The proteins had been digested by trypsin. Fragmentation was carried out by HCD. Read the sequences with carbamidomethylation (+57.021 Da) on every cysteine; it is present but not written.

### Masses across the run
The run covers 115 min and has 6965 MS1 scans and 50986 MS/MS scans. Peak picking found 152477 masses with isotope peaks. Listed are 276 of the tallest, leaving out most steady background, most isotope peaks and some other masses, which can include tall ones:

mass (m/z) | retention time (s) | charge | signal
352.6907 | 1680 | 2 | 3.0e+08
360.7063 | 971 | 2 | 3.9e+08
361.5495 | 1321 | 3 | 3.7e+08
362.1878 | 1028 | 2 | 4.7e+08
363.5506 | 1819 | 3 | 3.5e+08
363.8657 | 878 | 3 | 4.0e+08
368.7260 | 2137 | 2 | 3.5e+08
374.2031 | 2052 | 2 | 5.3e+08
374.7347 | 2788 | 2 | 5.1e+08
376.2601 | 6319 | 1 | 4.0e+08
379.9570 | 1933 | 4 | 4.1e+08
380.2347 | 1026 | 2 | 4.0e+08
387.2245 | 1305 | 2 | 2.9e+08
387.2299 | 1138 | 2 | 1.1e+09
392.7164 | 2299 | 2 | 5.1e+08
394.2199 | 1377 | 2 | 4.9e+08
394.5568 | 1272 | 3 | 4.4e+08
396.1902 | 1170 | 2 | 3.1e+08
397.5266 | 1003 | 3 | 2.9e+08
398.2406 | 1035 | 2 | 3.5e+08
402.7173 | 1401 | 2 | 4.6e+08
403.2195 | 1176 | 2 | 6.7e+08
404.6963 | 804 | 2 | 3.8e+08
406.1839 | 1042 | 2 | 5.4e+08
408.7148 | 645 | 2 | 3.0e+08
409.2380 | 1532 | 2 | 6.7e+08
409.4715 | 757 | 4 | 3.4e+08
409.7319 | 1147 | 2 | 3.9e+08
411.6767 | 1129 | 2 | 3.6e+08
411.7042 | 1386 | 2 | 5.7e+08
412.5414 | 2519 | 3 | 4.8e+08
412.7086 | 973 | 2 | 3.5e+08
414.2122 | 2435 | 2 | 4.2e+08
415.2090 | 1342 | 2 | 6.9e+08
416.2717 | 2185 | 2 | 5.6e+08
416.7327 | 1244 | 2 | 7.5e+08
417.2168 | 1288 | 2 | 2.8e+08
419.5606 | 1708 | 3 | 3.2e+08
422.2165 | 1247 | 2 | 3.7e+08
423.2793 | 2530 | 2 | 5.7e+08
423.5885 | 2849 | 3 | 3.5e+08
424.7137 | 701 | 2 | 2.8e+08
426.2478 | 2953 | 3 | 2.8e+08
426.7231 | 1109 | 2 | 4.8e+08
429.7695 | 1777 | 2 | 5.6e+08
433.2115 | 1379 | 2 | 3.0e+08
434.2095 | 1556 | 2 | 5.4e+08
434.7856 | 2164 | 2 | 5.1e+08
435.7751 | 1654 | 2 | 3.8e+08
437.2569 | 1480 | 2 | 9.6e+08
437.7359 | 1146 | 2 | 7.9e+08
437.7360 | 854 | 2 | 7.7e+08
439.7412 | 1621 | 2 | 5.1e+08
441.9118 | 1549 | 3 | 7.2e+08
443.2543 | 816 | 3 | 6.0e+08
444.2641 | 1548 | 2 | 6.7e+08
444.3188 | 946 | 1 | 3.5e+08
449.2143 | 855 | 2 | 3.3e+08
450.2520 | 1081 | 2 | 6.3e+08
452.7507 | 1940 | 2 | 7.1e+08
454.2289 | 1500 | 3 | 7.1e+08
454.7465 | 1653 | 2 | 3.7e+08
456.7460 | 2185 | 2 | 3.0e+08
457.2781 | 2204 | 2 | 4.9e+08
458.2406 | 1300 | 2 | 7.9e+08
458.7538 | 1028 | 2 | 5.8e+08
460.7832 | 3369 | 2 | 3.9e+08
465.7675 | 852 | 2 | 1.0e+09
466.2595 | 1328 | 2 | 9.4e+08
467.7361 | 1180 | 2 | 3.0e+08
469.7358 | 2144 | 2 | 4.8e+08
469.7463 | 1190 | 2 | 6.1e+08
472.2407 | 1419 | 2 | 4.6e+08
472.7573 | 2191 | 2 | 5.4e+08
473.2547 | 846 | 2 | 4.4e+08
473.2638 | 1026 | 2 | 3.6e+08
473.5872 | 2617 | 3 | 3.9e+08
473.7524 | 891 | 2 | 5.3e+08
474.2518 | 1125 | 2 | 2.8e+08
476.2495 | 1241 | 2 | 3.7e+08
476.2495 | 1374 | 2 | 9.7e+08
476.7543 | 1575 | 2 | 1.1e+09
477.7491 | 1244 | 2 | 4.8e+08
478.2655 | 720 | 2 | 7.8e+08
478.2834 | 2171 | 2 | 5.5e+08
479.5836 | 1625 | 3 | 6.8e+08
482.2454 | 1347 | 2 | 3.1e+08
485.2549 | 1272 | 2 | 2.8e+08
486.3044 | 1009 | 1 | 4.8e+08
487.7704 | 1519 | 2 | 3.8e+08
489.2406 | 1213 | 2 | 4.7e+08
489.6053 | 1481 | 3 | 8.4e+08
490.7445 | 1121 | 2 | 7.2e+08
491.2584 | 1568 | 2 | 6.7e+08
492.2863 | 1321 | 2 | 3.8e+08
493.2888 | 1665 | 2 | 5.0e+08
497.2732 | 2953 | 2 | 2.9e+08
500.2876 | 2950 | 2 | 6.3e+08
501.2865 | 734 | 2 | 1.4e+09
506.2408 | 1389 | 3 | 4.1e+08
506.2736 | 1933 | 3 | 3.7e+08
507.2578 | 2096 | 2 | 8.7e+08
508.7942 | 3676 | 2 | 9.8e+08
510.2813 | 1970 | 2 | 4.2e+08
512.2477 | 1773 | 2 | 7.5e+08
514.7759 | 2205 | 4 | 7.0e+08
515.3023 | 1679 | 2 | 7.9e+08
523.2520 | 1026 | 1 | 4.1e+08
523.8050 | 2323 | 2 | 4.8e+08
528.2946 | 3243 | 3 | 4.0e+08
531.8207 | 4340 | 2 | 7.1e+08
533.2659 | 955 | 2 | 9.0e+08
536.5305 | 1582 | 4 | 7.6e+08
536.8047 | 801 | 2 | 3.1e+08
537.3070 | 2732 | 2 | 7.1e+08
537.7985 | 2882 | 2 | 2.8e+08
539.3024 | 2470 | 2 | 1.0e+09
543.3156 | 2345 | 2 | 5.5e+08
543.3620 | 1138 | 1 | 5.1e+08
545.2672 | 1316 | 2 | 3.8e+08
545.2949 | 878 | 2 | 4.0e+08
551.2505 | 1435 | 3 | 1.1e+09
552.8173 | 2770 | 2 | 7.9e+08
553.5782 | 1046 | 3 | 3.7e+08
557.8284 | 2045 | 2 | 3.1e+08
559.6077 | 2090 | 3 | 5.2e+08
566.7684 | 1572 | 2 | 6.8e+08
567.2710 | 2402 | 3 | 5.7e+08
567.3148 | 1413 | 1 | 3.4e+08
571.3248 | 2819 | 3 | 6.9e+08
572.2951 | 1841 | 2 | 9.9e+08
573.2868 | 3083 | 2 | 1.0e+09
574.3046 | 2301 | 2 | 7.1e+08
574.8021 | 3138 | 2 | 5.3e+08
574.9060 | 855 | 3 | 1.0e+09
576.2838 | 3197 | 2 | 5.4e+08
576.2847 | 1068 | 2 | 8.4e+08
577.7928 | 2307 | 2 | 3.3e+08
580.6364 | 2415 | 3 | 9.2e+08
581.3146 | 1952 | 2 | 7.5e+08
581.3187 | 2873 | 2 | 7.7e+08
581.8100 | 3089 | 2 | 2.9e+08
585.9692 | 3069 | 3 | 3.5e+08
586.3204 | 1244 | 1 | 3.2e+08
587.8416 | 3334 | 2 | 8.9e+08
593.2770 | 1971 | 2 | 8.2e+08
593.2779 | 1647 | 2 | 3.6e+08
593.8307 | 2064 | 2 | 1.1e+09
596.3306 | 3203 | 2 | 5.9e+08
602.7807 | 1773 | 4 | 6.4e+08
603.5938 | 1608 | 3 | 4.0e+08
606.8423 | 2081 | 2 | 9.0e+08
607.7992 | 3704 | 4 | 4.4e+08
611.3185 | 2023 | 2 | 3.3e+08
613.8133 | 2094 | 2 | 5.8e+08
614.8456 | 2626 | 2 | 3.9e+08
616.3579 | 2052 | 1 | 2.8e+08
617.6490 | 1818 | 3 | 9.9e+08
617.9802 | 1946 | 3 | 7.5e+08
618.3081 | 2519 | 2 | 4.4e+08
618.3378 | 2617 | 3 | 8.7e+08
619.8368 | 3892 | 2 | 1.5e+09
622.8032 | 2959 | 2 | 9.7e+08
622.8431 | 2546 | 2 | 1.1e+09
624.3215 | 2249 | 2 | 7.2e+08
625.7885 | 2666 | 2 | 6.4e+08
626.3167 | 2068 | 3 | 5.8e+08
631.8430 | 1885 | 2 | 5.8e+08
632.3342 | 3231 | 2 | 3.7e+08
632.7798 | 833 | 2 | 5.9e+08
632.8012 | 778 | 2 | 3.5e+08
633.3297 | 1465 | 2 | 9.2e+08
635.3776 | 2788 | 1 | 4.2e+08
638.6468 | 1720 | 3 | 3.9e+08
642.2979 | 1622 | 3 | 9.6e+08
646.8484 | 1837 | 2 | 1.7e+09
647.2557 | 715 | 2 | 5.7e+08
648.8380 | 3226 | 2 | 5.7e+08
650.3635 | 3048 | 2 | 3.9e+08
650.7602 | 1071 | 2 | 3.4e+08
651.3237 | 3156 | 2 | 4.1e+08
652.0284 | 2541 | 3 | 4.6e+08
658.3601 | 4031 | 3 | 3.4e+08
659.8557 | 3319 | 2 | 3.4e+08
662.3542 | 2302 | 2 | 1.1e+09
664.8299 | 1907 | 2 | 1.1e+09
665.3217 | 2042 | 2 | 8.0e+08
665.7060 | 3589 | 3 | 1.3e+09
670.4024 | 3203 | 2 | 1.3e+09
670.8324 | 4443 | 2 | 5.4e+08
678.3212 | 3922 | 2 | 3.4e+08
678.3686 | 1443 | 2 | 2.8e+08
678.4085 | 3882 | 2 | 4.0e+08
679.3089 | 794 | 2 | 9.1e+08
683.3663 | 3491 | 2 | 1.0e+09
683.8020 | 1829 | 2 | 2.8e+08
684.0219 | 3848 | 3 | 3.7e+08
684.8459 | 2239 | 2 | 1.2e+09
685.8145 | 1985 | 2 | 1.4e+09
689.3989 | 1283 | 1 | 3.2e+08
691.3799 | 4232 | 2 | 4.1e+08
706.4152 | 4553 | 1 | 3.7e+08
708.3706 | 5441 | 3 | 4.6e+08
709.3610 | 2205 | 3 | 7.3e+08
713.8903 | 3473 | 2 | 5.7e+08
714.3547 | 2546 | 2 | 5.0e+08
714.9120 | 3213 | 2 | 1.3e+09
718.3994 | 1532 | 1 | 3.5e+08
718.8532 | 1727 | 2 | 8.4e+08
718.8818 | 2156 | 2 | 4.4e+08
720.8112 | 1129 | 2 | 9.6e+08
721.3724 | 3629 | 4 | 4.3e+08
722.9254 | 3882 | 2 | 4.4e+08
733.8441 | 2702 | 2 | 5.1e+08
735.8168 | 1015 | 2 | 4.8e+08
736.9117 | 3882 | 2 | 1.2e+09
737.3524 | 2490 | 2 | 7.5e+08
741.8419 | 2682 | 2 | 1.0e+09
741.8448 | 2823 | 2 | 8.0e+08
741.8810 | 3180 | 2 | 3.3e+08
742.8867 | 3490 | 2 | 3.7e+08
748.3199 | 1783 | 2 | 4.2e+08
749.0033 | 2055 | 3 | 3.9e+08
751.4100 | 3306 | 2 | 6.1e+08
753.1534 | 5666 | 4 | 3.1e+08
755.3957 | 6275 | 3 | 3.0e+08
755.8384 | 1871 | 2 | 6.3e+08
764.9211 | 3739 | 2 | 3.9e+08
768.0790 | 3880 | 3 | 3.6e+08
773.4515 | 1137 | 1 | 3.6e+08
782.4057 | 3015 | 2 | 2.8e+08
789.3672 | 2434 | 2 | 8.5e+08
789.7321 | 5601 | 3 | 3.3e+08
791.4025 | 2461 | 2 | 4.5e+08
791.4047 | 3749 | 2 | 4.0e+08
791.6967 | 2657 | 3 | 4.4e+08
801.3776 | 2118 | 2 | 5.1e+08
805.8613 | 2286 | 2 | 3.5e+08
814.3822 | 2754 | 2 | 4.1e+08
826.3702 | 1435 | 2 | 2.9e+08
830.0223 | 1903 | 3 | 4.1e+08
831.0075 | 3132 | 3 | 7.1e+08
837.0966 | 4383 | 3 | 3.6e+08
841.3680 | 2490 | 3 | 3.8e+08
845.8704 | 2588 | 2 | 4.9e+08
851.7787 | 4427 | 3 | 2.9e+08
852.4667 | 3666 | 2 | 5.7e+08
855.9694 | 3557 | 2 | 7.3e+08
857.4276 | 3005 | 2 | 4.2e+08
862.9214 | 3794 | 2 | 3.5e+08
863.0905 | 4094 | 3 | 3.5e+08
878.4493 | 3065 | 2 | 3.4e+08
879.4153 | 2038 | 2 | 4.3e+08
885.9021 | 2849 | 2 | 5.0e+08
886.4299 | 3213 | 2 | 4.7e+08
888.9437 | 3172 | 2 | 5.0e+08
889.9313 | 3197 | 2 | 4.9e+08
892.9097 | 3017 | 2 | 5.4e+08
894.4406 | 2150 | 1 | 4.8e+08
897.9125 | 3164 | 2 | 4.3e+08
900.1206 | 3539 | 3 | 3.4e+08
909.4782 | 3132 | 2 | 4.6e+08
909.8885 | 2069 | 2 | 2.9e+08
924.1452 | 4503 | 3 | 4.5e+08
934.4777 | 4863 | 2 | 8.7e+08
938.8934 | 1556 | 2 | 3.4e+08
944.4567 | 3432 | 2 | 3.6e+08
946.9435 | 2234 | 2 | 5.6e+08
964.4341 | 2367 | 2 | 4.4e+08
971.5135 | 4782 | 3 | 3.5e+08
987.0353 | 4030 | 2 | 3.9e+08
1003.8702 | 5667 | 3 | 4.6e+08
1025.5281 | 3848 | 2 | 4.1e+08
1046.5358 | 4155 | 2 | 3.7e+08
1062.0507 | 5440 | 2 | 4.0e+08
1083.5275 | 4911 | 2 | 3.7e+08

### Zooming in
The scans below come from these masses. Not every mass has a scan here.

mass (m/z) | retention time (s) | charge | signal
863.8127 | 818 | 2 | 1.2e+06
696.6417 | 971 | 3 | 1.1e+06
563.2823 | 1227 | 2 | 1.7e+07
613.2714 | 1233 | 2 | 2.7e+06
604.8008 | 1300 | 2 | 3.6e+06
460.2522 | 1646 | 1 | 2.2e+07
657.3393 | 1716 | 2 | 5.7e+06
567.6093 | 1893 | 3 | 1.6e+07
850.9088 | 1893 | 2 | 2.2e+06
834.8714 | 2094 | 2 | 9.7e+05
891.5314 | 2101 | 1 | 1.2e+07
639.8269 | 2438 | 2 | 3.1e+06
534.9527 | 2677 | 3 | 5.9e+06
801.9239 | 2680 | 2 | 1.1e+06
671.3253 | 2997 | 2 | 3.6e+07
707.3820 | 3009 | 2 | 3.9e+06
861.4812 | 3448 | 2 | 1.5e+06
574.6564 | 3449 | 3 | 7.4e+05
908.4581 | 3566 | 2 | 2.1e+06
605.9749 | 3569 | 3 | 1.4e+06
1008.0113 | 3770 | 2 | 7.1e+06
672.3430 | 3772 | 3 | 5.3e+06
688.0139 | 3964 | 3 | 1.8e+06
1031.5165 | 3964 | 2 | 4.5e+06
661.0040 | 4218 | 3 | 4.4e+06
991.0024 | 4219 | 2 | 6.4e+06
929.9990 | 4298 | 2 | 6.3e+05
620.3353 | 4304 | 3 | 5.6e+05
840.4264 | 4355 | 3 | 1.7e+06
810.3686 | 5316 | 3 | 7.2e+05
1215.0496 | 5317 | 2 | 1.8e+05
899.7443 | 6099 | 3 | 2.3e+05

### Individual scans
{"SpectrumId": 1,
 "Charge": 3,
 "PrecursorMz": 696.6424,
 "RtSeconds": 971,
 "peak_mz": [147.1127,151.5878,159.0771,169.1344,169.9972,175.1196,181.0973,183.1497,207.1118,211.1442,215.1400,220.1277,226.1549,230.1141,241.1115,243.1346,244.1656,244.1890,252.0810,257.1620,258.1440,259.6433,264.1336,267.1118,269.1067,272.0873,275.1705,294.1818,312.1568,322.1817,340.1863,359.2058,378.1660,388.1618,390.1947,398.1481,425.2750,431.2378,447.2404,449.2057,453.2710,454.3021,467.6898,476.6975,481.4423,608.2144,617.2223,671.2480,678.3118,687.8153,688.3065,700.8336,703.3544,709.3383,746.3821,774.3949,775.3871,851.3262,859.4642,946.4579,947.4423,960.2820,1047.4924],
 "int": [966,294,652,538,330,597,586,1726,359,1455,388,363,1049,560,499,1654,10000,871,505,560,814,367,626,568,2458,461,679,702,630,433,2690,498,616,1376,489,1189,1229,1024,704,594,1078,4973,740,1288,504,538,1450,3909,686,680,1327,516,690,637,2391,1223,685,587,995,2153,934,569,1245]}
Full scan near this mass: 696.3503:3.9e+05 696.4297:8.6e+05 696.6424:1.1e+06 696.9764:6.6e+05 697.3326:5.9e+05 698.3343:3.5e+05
Matched peaks:
b6 671.2480
b2 269.1067
b9-H2O++ 476.6975
y10 1047.4924
y7 774.3949
b3 398.1481
y3 431.2378
y1 147.1127
y2 294.1818
y6 703.3544
y14++ 709.3383
b8-H2O 851.3262
internal ATG 230.1141
y14-NH3++ 700.8336
a2 241.1115
Sequence: MHESGEPTTATGDASANHFK
Estimated probability: 90%

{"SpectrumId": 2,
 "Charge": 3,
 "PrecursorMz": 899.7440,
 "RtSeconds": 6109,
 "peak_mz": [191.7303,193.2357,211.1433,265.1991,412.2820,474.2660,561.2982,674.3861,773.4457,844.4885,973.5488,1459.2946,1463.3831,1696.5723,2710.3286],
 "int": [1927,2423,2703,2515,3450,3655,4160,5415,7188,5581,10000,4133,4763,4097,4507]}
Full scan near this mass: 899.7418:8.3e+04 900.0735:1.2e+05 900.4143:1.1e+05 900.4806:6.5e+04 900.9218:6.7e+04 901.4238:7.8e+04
Matched peaks:
y9 973.5488
y7 773.4457
y8 844.4885
y6 674.3861
y5 561.2982
y4 474.2660
Sequence: NDFNADFNNPMDETVEAVISDIAR
Estimated probability: 90%

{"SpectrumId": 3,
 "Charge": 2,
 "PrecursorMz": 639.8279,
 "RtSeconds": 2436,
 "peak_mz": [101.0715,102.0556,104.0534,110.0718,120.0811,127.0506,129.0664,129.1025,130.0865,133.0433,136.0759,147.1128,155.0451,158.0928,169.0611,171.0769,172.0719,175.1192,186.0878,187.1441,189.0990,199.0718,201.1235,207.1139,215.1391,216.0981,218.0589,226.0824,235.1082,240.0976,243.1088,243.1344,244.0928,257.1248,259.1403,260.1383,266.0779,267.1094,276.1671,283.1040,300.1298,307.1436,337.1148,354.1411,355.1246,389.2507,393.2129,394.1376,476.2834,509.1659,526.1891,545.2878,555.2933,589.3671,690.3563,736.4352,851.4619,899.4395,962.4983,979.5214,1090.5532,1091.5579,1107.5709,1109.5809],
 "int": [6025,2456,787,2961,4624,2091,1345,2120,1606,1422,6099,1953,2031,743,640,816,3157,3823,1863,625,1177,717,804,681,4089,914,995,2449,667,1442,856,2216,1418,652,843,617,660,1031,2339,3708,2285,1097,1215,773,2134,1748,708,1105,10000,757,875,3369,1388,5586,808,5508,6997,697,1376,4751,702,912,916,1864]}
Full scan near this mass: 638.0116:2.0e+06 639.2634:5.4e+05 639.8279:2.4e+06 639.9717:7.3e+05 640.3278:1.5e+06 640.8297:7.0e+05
Matched peaks:
y4 476.2834
y7 851.4619
Imm-Q 101.0715
y5 589.3671
y6 736.4352
y8 979.5214
Imm-F 120.0811
internal LT 215.1391
y1 175.1192
b3-NH3 283.1040
y9-H2O++ 545.2878
b2 172.0719
y2 276.1671
b3 300.1298
b2-NH3 155.0451
y3 389.2507
internal QD 244.0928
y8-NH3 962.4983
y9 1107.5709
internal QD-CO 216.0981
y9-NH3 13C 1091.5579
b5-NH3 526.1891
internal NQ 243.1088
y2-NH3 259.1403
internal IS 201.1235
y1-NH3 158.0928
y9-NH3 1090.5532
internal QQ 257.1248
internal LT-CO 187.1441
Sequence: GNQQDFISLTR
Estimated probability: 99%

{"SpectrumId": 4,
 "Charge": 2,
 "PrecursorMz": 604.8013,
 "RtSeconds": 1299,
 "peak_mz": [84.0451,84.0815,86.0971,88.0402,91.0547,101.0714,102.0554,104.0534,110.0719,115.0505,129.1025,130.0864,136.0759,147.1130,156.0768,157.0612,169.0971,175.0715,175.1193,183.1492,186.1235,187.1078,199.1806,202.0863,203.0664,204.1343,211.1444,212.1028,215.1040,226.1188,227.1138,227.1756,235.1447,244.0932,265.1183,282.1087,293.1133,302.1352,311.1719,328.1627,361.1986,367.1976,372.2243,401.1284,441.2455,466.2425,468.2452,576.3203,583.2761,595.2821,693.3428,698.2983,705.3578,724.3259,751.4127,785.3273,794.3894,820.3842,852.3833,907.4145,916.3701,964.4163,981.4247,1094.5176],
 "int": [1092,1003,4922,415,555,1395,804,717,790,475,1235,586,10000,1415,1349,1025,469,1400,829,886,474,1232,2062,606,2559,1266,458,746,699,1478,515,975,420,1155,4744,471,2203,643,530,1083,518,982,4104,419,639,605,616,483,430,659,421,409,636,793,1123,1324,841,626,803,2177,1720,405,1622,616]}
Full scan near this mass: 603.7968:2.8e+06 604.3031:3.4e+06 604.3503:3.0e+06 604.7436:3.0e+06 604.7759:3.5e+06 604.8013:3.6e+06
Matched peaks:
Imm-L/I 86.0971
Imm-Q 101.0714
y1 156.0768
a2 187.1078
y7 751.4127
Imm-Q-NH3 84.0451
y3 328.1627
Imm-H 110.0719
b2 215.1040
y4 441.2455
y2 227.1138
Imm-D 88.0402
Sequence: VDQDPNVITAH
Estimated probability: 85%

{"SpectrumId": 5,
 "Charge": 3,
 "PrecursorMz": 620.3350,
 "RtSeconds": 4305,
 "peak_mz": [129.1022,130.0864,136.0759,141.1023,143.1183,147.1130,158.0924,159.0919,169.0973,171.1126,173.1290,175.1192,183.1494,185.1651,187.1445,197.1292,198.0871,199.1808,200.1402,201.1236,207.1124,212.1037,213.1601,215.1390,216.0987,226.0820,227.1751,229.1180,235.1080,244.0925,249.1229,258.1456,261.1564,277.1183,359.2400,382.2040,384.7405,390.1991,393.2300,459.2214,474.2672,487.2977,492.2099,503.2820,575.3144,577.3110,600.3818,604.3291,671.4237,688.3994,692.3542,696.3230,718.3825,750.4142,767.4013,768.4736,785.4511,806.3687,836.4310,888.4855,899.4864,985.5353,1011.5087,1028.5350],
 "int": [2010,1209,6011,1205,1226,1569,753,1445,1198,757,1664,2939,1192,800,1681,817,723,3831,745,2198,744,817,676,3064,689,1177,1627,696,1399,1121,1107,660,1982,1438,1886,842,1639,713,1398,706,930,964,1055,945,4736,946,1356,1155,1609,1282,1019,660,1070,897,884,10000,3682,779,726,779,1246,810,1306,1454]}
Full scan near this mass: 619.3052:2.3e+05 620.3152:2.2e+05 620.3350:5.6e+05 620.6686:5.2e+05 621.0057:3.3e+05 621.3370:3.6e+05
Matched peaks:
y5 575.3144
a2 199.1808
y7 785.4511
y1 175.1192
y3 359.2400
b2 227.1751
y9 1028.5350
y7++ 393.2300
y9-NH3 1011.5087
y6 688.3994
y8 899.4864
b6 718.3825
internal FENT 492.2099
b4 503.2820
y4 474.2672
y1-NH3 158.0924
internal IFE 390.1991
Sequence: IIFENTIENPLTDLAR
Estimated probability: 99%
Another precursor seems to contribute: YAVSSAIAASGIPALLQAR [z=3] - b2 235.1080, y4 487.2977, y5 600.3818, y6 671.4237, y7 768.4736

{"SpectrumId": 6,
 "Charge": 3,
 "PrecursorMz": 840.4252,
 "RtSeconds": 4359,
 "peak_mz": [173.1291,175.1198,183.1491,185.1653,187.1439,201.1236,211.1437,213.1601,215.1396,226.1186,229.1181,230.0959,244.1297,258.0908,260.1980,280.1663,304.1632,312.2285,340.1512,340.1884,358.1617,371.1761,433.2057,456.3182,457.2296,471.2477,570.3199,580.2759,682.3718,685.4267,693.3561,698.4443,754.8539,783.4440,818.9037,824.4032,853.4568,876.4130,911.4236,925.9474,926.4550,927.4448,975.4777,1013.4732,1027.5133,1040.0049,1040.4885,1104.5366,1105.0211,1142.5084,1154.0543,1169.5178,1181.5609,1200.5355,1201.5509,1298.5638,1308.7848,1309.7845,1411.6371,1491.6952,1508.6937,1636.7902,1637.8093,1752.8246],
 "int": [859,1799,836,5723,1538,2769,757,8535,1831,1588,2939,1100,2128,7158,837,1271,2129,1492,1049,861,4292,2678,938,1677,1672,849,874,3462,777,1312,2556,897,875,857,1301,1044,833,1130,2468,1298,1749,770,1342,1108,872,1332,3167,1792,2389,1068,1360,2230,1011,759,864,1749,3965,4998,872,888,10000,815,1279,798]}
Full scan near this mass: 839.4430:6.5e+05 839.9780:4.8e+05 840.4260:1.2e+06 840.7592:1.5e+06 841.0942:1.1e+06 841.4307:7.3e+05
Matched peaks:
y12 1508.6937
b2 213.1601
a2 185.1653
internal VEE 358.1617
y4 580.2759
y8 1040.4885
internal VE 229.1181
internal VE-CO 201.1236
y5 693.3561
y7 911.4236
y9 1169.5178
y2 304.1632
internal DK 244.1297
y1 175.1198
y18++ 1104.5366
y15++ 13C 926.4550
y10 1298.5638
internal VEEV 457.2296
b3 312.2285
y19++ 1154.0543
y16++ 975.4777
y17++ 1040.0049
y13++ 818.9037
y15++ 925.9474
y14++ 876.4130
internal VEE-H2O 340.1512
y6 824.4032
y3 433.2057
y12-NH3 1491.6952
y12++ 754.8539
b5 570.3199
y11 1411.6371
internal PLE 340.1884
internal LVEE 471.2477
internal PL-CO 183.1491
y13 1636.7902
internal PL 211.1437
Sequence: VLVEEVVDKPLEEESMLFEER
Estimated probability: 99%

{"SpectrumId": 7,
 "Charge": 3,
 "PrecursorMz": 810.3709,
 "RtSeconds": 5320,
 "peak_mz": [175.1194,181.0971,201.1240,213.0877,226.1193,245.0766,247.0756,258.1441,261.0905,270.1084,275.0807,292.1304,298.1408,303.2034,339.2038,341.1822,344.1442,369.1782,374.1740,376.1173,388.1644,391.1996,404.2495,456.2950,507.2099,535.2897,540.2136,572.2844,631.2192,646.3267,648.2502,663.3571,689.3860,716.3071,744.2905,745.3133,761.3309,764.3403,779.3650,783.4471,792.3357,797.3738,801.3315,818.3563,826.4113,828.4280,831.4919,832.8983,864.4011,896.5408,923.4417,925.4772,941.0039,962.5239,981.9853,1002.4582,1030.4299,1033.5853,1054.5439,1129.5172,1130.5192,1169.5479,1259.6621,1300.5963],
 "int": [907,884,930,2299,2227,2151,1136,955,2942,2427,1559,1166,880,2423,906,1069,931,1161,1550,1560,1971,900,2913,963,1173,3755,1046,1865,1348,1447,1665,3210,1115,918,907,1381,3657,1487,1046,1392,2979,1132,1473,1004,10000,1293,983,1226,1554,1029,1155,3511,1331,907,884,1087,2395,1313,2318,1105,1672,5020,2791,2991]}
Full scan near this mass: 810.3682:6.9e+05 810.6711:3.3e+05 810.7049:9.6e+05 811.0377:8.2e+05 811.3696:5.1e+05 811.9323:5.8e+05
Matched peaks:
y7 826.4113
y10 1169.5479
y5 535.2897
b6 761.3309
y8 925.4772
y6 663.3571
y11 1300.5963
b2 261.0905
y4 404.2495
internal GPD 270.1084
y3 303.2034
b9 1030.4299
internal PD 213.0877
internal DE 245.0766
internal ICN 388.1644
b5 648.2502
internal MDE 376.1173
internal CN 275.0807
b3 374.1740
b7-NH3 801.3315
y6-NH3 646.3267
b5-NH3 631.2192
internal DEVY 507.2099
internal YQ 292.1304
internal GPDV 369.1782
internal MD 247.0756
y14-H2O++ 797.3738
b10 1129.5172
b7 818.3563
internal TGV 258.1441
internal DEV 344.1442
internal VYQ 391.1996
Sequence: MEICNLGPDVMDEVYQMTGVK
Estimated probability: 99%

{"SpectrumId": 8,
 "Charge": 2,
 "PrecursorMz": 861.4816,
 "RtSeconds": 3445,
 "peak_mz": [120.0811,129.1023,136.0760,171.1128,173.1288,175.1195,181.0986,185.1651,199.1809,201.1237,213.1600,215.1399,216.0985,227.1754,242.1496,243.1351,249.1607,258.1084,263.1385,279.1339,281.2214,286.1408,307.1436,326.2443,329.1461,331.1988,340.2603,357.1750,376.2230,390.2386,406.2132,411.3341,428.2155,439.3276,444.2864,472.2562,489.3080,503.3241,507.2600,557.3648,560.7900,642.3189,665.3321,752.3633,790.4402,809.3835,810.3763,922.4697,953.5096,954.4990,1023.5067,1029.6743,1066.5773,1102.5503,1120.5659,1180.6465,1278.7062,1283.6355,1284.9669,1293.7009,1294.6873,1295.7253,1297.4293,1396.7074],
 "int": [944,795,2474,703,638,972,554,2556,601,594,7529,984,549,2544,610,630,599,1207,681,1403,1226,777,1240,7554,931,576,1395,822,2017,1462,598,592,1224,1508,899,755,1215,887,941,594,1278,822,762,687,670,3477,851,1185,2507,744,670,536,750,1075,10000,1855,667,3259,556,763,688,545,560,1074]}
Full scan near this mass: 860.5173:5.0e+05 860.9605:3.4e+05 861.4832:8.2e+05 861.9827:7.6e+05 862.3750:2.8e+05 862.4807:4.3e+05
Matched peaks:
y11 1120.5659
b3 326.2443
b2 213.1600
y8 809.3835
y12 1283.6355
a2 185.1651
internal LL 227.1754
Imm-Y 136.0760
b4 439.3276
internal LLY 390.2386
internal LLL 340.2603
y11++ 560.7900
y2 307.1436
y9 922.4697
y11-H2O 1102.5503
y13 1396.7074
internal TI 215.1399
y4 507.2600
internal LLLY 503.3241
y12++ 642.3189
y1-H2O 129.1023
y6 665.3321
internal IG 171.1128
y7 752.3633
y10 1023.5067
internal TV-CO 173.1288
internal LL-CO 199.1809
y3 406.2132
internal TV 201.1237
a4 411.3341
Sequence: VLLLYPTIGSGTTVCK
Estimated probability: 99%

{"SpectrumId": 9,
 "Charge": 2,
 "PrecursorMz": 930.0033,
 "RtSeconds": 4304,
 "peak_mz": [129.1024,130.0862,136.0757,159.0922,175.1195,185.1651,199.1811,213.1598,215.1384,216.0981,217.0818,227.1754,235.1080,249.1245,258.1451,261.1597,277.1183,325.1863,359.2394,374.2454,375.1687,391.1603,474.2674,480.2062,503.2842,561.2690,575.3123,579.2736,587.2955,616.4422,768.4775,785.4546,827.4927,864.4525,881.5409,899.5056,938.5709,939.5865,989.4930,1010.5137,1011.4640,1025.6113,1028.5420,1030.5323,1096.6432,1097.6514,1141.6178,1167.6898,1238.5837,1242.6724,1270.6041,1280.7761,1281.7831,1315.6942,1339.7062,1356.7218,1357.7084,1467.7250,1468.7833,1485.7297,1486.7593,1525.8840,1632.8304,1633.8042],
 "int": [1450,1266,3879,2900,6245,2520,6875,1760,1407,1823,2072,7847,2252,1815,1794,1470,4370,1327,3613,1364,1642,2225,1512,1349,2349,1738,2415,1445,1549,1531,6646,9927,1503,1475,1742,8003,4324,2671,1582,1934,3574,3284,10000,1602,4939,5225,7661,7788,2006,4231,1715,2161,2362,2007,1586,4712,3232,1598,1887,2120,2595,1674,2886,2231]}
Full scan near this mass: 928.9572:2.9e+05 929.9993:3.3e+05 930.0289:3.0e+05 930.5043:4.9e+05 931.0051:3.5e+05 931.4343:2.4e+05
Same neutral mass as scan 5, in a different charge state and at about the same time. Recurring here: that scan's b4, y1, y3, y4, y5, y7, y8 and y9.
Matched peaks:
y9 1028.5420
y7 785.4546
y8 899.5056
b2 227.1754
y10 1141.6178
a2 199.1811
y1 175.1195
y12 1356.7218
internal FE 277.1183
y11 1242.6724
y3 359.2394
y14 1632.8304
y5 575.3123
b4 503.2842
internal FEN 391.1603
internal TD 217.0818
y9-H2O 1010.5137
internal NT 216.0981
internal FE-CO 249.1245
y13-H2O 1467.7250
y12-NH3 1339.7062
y4 474.2674
y15-H2O++ 864.4525
internal IF 261.1597
internal TI 215.1384
b3 374.2454
internal NPL 325.1863
Sequence: IIFENTIENPLTDLAR
Estimated probability: 99%
Another precursor seems to contribute: YAVSSAIAASGIPALLQAR [z=2] - b2 235.1080, y7 768.4775, y10 1025.6113, y11 1096.6432, y12 1167.6898, y13 1280.7761, y16 1525.8840

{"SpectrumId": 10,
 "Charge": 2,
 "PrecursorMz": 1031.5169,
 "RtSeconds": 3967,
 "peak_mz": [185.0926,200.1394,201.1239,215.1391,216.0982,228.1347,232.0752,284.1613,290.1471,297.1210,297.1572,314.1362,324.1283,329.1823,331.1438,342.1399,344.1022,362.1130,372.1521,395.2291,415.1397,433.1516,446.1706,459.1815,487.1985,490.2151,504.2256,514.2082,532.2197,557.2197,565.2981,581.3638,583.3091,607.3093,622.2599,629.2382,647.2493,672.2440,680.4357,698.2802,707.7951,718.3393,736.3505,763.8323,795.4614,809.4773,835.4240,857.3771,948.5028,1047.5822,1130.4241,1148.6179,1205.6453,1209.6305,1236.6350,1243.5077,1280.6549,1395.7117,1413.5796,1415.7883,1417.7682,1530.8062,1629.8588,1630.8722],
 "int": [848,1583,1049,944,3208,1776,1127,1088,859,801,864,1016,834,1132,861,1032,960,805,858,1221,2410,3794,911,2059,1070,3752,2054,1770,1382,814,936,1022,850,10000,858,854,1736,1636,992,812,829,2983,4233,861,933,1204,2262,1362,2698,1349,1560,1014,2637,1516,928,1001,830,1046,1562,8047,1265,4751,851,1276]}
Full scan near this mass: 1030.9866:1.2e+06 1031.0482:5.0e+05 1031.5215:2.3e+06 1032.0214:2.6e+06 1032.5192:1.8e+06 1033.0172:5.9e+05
Matched peaks:
y5 607.3093
y13 1415.7883
y14 1530.8062
y6 736.3505
b5 433.1516
y6-H2O 718.3393
y8 948.5028
y11 1205.6453
b5-H2O 415.1397
y7 835.4240
a6 504.2256
b6-H2O 514.2082
b7 647.2493
b6 532.2197
b9 857.3771
y9 1047.5822
y15 13C 1630.8722
y3 395.2291
internal CA 232.0752
internal TV 201.1239
internal PLGTVL 581.3638
y10 1148.6179
b4-H2O 344.1022
internal CAVD 446.1706
internal CAV 331.1438
b7-H2O 629.2382
y15 1629.8588
b4 362.1130
Sequence: GGSCAVDPLGTVLVEPDFTK
Estimated probability: 99%

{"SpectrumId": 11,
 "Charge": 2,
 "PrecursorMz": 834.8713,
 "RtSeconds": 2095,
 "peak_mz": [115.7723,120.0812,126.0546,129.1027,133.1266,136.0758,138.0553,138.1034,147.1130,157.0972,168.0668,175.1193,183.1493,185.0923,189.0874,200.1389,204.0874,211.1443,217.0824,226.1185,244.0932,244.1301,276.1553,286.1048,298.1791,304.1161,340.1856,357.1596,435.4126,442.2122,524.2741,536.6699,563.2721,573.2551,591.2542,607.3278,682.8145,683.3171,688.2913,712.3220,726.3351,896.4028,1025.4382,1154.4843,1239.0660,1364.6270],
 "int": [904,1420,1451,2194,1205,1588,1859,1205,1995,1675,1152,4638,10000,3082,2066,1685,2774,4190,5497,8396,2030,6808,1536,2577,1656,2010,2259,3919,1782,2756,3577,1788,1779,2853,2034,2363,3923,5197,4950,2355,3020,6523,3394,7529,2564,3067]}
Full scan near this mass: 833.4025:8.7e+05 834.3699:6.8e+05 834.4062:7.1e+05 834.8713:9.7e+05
Matched peaks:
y10 1154.4843
y8 896.4028
b2 217.0824
y12++ 13C 683.3171
y12++ 682.8145
y4 524.2741
y9 1025.4382
y12 1364.6270
y13++ 726.3351
b3-H2O 286.1048
internal PIE 340.1856
y1-H2O 129.1027
a2 189.0874
internal GEG 244.0932
b3 304.1161
y1 147.1130
internal SPI 298.1791
y2 276.1553
Imm-F 120.0812
Sequence: SESPIEEGEGETFEK picked at isotope +1
Estimated probability: 99%

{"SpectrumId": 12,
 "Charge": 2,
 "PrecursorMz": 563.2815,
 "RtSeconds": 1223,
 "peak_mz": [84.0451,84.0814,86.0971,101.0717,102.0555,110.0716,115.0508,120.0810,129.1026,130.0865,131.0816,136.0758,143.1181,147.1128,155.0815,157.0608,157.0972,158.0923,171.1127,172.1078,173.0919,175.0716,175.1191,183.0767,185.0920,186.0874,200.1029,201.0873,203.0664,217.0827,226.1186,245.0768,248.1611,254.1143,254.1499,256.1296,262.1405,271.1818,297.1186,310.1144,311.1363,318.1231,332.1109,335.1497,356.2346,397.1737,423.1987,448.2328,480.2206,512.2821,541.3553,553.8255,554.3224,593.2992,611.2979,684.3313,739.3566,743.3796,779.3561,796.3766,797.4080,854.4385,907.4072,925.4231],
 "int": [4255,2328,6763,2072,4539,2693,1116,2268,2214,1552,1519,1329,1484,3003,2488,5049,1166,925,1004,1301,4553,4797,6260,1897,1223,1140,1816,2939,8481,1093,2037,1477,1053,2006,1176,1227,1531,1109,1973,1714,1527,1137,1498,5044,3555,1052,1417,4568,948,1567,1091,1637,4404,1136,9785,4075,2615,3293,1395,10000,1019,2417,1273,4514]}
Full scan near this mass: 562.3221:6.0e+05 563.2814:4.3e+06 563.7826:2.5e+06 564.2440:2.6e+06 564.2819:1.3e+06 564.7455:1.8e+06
Matched peaks:
Imm-L/I 86.0971
a2 173.0919
a1 102.0555
Imm-E-H2O 84.0451
y6 684.3313
y1 147.1128
b2 201.0873
Imm-H 110.0716
y8 854.4385
Imm-K-NH3 84.0814
y1-H2O 129.1026
b3-H2O 254.1143
b2-H2O 183.0767
internal AAG 200.1029
internal GDH 310.1144
y4 512.2821
y1-NH3 130.0865
y2 262.1405
b4-H2O 311.1363
internal LGDH 423.1987
y7 797.4080
Sequence: EAAGLGDHIDK
Estimated probability: 99%

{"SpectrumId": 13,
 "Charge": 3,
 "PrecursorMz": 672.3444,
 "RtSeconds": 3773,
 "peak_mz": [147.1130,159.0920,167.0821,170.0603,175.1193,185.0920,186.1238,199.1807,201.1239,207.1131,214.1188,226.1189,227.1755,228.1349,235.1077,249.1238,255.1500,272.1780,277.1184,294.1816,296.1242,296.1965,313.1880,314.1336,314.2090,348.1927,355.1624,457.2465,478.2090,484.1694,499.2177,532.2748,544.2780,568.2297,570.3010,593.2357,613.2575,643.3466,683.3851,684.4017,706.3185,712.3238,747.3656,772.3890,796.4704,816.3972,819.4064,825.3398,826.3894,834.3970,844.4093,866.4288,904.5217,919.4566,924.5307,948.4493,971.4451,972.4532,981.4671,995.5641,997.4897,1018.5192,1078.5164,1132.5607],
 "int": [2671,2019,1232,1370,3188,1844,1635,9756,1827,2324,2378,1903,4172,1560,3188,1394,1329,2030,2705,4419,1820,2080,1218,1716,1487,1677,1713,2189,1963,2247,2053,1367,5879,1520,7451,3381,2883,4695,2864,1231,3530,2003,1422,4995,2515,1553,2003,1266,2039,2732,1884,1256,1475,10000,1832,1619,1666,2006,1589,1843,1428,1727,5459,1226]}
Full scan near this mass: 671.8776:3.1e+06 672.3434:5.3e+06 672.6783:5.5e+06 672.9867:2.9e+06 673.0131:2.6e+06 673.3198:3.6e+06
Matched peaks:
y7 919.4566
a2 199.1807
y4 544.2780
y6 772.3890
y5 643.3466
y2 294.1816
b2 227.1755
y1 147.1130
y3 457.2465
b3-H2O 296.1965
internal PSEGGA 499.2177
internal PSE-H2O 296.1242
y8 1018.5192
internal PSE 314.1336
b3 314.2090
b11 997.4897
y9 1132.5607
Sequence: IISAPSEGGANVFEVSYFK
Estimated probability: 99%

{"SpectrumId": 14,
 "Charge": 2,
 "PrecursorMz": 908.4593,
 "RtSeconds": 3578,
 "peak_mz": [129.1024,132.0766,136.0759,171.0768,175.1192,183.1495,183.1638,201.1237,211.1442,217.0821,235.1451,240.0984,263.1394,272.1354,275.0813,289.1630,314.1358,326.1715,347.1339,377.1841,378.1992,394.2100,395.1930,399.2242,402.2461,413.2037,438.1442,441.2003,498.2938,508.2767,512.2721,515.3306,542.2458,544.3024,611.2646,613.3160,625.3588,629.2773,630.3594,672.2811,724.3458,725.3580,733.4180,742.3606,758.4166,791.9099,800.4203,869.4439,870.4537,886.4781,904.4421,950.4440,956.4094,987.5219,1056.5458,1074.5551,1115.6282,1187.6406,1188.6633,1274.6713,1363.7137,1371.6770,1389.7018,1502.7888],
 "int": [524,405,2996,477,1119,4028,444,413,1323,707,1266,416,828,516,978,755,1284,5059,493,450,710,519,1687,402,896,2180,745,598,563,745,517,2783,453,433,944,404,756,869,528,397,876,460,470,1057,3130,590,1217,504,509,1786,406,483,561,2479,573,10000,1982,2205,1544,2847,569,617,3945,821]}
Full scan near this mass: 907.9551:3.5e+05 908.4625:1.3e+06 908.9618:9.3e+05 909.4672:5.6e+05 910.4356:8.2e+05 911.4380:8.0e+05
Matched peaks:
y10 1074.5551
internal DPI 326.1715
internal PI-CO 183.1495
y13 1389.7018
y7 758.4166
y12 1274.6713
y4 515.3306
y9 987.5219
y11 1187.6406
internal PIDS 413.2037
y8 886.4781
internal PI 211.1442
b3 314.1358
y15++ 800.4203
y1 175.1192
b7 742.3606
b6-H2O 611.2646
y3 402.2461
b7-H2O 724.3458
b6 629.2773
y14 1502.7888
y2 289.1630
b2 217.0821
y13-H2O 1371.6770
internal DPID 441.2003
y15-NH3++ 791.9099
y10-H2O 1056.5458
y5 630.3594
y2-NH3 272.1354
y8-NH3 13C 870.4537
y8-NH3 869.4439
b5 542.2458
internal SI 201.1237
internal PIDSIS 613.3160
Sequence: TDPIDSISTQGADILNR
Estimated probability: 99%

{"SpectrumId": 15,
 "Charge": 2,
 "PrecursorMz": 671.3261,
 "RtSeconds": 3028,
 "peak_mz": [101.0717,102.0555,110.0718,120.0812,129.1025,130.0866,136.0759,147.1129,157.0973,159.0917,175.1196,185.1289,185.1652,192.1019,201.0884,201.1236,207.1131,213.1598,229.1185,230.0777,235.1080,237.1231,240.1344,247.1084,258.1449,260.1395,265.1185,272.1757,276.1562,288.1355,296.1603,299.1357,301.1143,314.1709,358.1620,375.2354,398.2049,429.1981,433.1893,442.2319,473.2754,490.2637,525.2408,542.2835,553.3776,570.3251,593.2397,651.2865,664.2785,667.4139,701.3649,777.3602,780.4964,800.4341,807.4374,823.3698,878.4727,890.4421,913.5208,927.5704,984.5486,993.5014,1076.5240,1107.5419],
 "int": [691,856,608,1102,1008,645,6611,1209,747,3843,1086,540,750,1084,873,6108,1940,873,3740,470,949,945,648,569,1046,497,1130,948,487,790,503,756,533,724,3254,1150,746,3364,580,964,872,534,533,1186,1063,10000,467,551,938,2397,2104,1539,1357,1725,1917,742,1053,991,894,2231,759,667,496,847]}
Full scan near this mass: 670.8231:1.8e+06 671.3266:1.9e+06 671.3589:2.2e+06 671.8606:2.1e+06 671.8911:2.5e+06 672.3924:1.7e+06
Matched peaks:
Imm-Y 136.0759
a2 207.1131
y7 807.4374
y3 375.2354
Imm-F 120.0812
y1 175.1196
y8 878.4727
b2 235.1080
y10 1107.5419
y9 993.5014
y4 490.2637
Sequence: YANDAGFLDSIR
Estimated probability: 95%
Another precursor seems to contribute: YTWILADSDEK [z=2] - y1 147.1129, b2 265.1185, y2 276.1562, y5 593.2397, y6 664.2785, y7 777.3602, y8 890.4421, y9 1076.5240

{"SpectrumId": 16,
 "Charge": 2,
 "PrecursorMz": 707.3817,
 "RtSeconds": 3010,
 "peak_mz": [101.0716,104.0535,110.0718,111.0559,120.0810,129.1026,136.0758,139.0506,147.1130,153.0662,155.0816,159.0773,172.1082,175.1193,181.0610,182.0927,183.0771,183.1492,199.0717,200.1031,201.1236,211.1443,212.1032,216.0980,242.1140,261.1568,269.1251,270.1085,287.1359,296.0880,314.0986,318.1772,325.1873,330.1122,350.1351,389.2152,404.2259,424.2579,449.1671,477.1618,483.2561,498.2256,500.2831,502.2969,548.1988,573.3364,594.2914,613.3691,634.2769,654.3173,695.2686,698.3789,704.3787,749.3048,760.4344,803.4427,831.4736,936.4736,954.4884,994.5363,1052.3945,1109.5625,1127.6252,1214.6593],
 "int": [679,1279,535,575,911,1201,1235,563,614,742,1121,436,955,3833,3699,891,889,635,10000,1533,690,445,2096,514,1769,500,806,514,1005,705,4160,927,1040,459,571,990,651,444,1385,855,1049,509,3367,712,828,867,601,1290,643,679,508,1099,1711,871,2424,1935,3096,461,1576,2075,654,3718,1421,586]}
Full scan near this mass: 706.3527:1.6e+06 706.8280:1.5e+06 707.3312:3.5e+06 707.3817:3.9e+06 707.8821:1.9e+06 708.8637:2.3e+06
Matched peaks:
y8 803.4427
y7 704.3787
b2 200.1031
y11 1127.6252
Imm-M 104.0535
y1-H2O 129.1026
precursor-H2O++ 698.3789
internal PNI 325.1873
b3 287.1359
y4 389.2152
a2 172.1082
y3 318.1772
b2-H2O 182.0927
b2-NH3 183.0771
y6 573.3364
b3-H2O 269.1251
y5 502.2969
a1 101.0716
y1 147.1130
b6-NH3 594.2914
y12 1214.6593
b3-NH3 270.1085
y2 261.1568
internal PNIV 424.2579
Sequence: QASPNIVMALAGNK
Estimated probability: 99%

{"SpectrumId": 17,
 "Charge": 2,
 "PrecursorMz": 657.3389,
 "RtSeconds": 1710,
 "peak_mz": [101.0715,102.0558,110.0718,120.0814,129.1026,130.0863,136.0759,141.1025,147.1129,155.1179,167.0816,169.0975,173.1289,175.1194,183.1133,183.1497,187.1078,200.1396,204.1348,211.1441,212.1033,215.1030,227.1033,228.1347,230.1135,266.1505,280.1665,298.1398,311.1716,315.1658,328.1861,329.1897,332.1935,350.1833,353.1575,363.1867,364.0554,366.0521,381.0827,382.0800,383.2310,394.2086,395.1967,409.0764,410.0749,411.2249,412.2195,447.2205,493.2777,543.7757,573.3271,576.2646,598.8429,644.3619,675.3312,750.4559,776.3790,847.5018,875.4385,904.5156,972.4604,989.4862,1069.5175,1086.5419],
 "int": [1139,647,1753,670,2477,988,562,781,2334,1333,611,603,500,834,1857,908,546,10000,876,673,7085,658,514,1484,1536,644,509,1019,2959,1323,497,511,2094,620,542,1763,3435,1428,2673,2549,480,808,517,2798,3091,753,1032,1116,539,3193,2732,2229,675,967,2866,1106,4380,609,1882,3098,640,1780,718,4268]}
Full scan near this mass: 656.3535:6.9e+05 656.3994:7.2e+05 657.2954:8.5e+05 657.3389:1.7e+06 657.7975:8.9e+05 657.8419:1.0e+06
Matched peaks:
a2 200.1396
internal PN 212.1033
y7 776.3790
y10 1086.5419
y10++ 543.7757
internal PNV 311.1716
y6 675.3312
y1-H2O 129.1026
y1 147.1129
y5 576.2646
y3 332.1935
y9 989.4862
b2 228.1347
y3-NH3 315.1658
Imm-Q 101.0715
y4 447.2205
internal PNVT 412.2195
y1-NH3 130.0863
internal LP-CO 183.1497
y2 204.1348
y10-NH3 1069.5175
internal LP 211.1441
Imm-E 102.0558
y9-NH3 972.4604
y2-NH3 187.1078
Sequence: NLPNVTVEDQGK
Estimated probability: 99%

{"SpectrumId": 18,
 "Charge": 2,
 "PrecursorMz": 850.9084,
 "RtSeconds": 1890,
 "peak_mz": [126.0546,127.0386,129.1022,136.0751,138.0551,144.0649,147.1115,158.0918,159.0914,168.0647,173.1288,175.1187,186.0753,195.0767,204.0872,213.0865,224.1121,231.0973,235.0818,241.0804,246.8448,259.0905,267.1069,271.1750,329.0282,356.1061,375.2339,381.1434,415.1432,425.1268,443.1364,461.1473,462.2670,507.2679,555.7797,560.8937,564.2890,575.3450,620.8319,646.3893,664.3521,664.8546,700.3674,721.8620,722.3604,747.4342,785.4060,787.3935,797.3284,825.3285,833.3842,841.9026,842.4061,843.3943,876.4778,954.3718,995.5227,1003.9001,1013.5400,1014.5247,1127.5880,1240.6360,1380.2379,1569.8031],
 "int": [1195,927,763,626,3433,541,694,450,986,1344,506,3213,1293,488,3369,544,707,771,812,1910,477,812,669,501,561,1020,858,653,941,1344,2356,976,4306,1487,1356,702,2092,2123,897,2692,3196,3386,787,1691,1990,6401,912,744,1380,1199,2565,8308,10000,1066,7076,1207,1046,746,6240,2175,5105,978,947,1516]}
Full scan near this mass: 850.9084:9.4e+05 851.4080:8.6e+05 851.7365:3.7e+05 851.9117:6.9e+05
Matched peaks:
precursor-NH3++ 842.4061
precursor-H2O++ 841.9026
y8 876.4778
y7 747.4342
y9 1013.5400
y10 1127.5880
y4 462.2670
y12++ 13C 664.8546
y1 175.1187
y12++ 664.3521
y6 646.3893
b4-H2O 443.1364
y5 575.3450
y10++ 564.2890
y13++ 13C 722.3604
b2-H2O 241.0804
y13++ 721.8620
y9++ 507.2679
y10-NH3++ 555.7797
b8 954.3718
b7 825.3285
y9-H2O 995.5227
b3-H2O 356.1061
b4 461.1473
y11++ 620.8319
y3 375.2339
b2 259.0905
a2 231.0973
internal HE 267.1069
y2-NH3 271.1750
y1-NH3 158.0918
Sequence: EEDSLNHETAISSLR
Estimated probability: 99%

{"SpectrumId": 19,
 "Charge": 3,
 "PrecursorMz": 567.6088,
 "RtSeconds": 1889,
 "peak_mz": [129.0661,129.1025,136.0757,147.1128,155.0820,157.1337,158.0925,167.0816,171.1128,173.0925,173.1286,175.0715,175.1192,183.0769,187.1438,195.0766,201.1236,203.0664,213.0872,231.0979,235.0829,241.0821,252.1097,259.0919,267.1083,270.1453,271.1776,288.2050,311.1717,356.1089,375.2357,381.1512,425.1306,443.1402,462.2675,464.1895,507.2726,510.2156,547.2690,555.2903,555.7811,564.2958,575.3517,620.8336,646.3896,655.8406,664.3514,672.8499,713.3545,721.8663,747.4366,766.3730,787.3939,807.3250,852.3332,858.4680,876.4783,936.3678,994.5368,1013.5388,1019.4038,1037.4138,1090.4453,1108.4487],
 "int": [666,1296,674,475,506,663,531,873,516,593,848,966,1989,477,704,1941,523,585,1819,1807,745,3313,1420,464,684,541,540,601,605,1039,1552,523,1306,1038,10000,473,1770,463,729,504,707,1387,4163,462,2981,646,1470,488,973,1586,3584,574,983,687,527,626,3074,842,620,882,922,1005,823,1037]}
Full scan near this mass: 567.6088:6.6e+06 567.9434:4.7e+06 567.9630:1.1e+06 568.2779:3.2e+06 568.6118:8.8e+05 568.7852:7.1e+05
Same neutral mass as scan 18, in a different charge state and at about the same time. Shared peaks include scan 18's y7, y8, y9, y9++, y10++, y11++, y12++ and y13++.
Matched peaks:
y4 462.2675
y5 575.3517
y7 747.4366
b2-H2O 241.0821
y8 876.4783
y6 646.3896
y1 175.1192
a2 231.0979
y9++ 507.2726
y13++ 721.8663
y3 375.2357
y12++ 664.3514
internal NH 252.1097
y10++ 564.2958
b3-H2O 356.1089
b4-H2O 443.1402
b10-H2O 1108.4487
b9-H2O 1037.4138
y13-NH3++ 713.3545
internal SS 175.0715
y9 1013.5388
internal SL-CO 173.1286
b8-H2O 936.3678
y10-NH3++ 555.7811
b7-H2O 807.3250
internal HE 267.1083
y12-NH3++ 655.8406
y8-H2O 858.4680
y2 288.2050
internal TA 173.0925
internal DS 203.0664
y2-NH3 271.1776
y1-NH3 158.0925
internal SL 201.1236
internal NHE 381.1512
internal TA-H2O 155.0820
y10-H2O++ 555.2903
b2 259.0919
y11++ 620.8336
Sequence: EEDSLNHETAISSLR
Estimated probability: 99%

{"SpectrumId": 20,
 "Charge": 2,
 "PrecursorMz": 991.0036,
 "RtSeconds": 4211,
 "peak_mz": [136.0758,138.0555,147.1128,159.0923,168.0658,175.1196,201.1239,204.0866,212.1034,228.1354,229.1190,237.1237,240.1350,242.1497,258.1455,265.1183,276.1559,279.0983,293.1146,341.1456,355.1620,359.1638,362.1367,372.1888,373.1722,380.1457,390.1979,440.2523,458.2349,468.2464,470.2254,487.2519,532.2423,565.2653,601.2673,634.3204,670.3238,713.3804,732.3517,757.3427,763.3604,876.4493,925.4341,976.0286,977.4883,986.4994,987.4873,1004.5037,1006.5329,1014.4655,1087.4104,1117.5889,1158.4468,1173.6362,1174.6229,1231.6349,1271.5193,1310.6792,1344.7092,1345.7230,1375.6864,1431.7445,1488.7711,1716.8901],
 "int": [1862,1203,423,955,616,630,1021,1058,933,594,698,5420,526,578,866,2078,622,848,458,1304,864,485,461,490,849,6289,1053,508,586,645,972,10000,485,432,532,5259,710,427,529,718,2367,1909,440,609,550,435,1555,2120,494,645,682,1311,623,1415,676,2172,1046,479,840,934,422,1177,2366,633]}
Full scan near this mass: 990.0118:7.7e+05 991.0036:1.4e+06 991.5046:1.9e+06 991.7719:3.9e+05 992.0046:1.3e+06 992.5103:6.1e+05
Matched peaks:
y4 487.2519
b3 380.1457
a2 237.1237
y5 634.3204
y6 763.3604
y13 1488.7711
y10 1231.6349
y8 1004.5037
b2 265.1183
y7 876.4493
Imm-Y 136.0758
y8-NH3 987.4873
y9 1117.5889
internal PNE 341.1456
y12 1431.7445
y3 390.1979
internal SL 201.1239
y4-NH3 470.2254
y11 13C 1345.7230
internal PN 212.1034
y2-H2O 258.1455
y3-NH3 373.1722
internal YD 279.0983
y11 1344.7092
internal DL 229.1190
y15 1716.8901
y2 276.1559
internal LN 228.1354
internal IQ 242.1497
b9 977.4883
b7-H2O 732.3517
y3-H2O 372.1888
b5-H2O 532.2423
b3-H2O 362.1367
y8-H2O 986.4994
y1 147.1128
Sequence: TYDLGSLNIQLEFPNEK
Estimated probability: 99%

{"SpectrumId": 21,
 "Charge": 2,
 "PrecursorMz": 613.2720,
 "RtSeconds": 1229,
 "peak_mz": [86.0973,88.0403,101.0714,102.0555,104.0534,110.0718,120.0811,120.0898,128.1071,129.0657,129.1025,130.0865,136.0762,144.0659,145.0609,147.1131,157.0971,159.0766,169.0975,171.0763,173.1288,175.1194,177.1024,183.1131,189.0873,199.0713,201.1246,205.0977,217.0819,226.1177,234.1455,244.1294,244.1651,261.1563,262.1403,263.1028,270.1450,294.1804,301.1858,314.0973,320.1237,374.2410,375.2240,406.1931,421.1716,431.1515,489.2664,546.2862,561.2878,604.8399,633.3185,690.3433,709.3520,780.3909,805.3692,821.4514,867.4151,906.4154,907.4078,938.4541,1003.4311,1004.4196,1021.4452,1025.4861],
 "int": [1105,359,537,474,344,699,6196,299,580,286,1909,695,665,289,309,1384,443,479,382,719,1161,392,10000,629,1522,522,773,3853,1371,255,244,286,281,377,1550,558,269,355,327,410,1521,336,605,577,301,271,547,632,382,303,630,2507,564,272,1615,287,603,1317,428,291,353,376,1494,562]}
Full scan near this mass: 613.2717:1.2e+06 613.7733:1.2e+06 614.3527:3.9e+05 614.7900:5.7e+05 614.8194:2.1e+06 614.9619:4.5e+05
Matched peaks:
a2 177.1024
Imm-F 120.0811
b2 205.0977
y7 690.3433
y1-H2O 129.1025
y8 805.3692
y2 262.1403
internal DT-CO 189.0873
b3 320.1237
y10 1021.4452
y1 147.1131
internal DT 217.0819
y9 906.4154
Imm-L/I 86.0973
y1-NH3 130.0865
y5 546.2862
y6 633.3185
y3 375.2240
internal FD 263.1028
y4 489.2664
internal DT-H2O 199.0713
y10-NH3 1004.4196
Imm-D 88.0403
y10-H2O 1003.4311
internal GS 145.0609
b4 421.1716
y2-H2O 244.1294
Sequence: GFDTDGSGNIDK
Estimated probability: 99%

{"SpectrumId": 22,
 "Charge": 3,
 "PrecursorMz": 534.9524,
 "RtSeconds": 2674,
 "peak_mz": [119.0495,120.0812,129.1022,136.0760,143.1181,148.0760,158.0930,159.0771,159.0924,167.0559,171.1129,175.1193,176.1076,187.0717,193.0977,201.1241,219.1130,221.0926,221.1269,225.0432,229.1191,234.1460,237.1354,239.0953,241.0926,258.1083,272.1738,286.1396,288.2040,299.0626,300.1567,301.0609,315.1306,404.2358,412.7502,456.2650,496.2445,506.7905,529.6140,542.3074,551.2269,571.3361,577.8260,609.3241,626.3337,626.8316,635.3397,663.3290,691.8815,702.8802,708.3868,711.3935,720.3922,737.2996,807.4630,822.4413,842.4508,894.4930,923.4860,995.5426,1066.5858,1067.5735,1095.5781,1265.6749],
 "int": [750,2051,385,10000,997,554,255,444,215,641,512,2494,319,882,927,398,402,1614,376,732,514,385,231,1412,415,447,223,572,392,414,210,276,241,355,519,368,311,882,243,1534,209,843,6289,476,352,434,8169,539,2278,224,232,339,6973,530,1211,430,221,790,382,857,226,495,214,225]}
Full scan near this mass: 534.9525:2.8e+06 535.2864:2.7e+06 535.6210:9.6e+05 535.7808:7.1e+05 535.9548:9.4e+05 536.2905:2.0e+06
Matched peaks:
Imm-Y 136.0760
y11++ 635.3397
y13++ 720.3922
y10++ 577.8260
y1 175.1193
y12++ 691.8815
b2 221.0926
y9++ 542.3074
y6-NH3 807.4630
internal GI-CO 143.1181
a2 193.0977
internal DA 187.0717
y8++ 506.7905
y8-NH3 995.5426
y4 571.3361
y7-NH3 894.4930
internal GID 286.1396
y6++ 412.7502
internal ID 229.1191
internal GI 171.1129
internal DAA 258.1083
internal DA-CO 159.0771
y11-NH3++ 626.8316
internal ID-CO 201.1241
y2 288.2040
y7++ 456.2650
y6-NH3++ 404.2358
y11-H2O++ 626.3337
y13-H2O++ 711.3935
y1-NH3 158.0930
y9-NH3 1066.5858
Imm-W 159.0924
internal IDA 300.1567
Sequence: YGIDAATSPRPWLR
Estimated probability: 99%

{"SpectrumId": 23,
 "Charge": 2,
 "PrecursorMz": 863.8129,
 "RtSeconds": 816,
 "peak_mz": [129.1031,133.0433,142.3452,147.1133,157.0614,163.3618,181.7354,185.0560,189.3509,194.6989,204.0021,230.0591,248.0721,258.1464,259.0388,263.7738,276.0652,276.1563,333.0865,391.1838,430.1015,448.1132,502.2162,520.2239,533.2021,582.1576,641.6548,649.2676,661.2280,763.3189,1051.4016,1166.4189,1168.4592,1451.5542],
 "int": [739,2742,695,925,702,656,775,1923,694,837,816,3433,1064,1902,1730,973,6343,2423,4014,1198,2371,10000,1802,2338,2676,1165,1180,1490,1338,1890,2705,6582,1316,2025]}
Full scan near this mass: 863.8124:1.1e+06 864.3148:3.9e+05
Matched peaks:
b4 448.1132
y9 1166.4189
b2 276.0652
b3 333.0865
a1 133.0433
y8 1051.4016
y2 276.1563
b4-H2O 430.1015
y4 520.2239
y12 1451.5542
y2-H2O 258.1464
y6 763.3189
y4-H2O 502.2162
y5 649.2676
y3 391.1838
a2 248.0721
y1 147.1133
y1-H2O 129.1031
Sequence: CDGDIDCQNEEDEK
Estimated probability: 99%

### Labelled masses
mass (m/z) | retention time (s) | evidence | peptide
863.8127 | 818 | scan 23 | CDGDIDCQNEEDEK
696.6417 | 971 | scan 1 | MHESGEPTTATGDASANHFK
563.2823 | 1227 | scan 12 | EAAGLGDHIDK
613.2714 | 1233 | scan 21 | GFDTDGSGNIDK
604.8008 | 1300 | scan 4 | VDQDPNVITAH
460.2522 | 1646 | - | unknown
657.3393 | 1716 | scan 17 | NLPNVTVEDQGK
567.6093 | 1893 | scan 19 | EEDSLNHETAISSLR
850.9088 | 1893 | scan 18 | EEDSLNHETAISSLR
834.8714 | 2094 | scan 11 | SESPIEEGEGETFEK picked at isotope +1
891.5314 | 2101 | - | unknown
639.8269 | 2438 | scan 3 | GNQQDFISLTR
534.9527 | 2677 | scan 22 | YGIDAATSPRPWLR
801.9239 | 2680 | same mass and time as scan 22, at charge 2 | YGIDAATSPRPWLR
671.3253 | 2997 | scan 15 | YANDAGFLDSIR
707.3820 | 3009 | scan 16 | QASPNIVMALAGNK
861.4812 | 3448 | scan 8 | VLLLYPTIGSGTTVCK
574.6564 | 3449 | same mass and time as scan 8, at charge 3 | VLLLYPTIGSGTTVCK
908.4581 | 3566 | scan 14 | TDPIDSISTQGADILNR
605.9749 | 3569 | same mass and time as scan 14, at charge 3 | TDPIDSISTQGADILNR
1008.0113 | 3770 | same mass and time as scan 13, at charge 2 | IISAPSEGGANVFEVSYFK
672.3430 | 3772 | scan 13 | IISAPSEGGANVFEVSYFK
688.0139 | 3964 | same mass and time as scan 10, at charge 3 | GGSCAVDPLGTVLVEPDFTK
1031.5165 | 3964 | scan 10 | GGSCAVDPLGTVLVEPDFTK
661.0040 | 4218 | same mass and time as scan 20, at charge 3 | TYDLGSLNIQLEFPNEK
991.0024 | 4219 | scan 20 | TYDLGSLNIQLEFPNEK
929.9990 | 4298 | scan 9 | IIFENTIENPLTDLAR
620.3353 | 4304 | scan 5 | IIFENTIENPLTDLAR
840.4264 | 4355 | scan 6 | VLVEEVVDKPLEEESMLFEER
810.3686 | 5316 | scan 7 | MEICNLGPDVMDEVYQMTGVK
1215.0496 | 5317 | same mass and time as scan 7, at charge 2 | MEICNLGPDVMDEVYQMTGVK
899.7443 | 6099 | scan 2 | NDFNADFNNPMDETVEAVISDIAR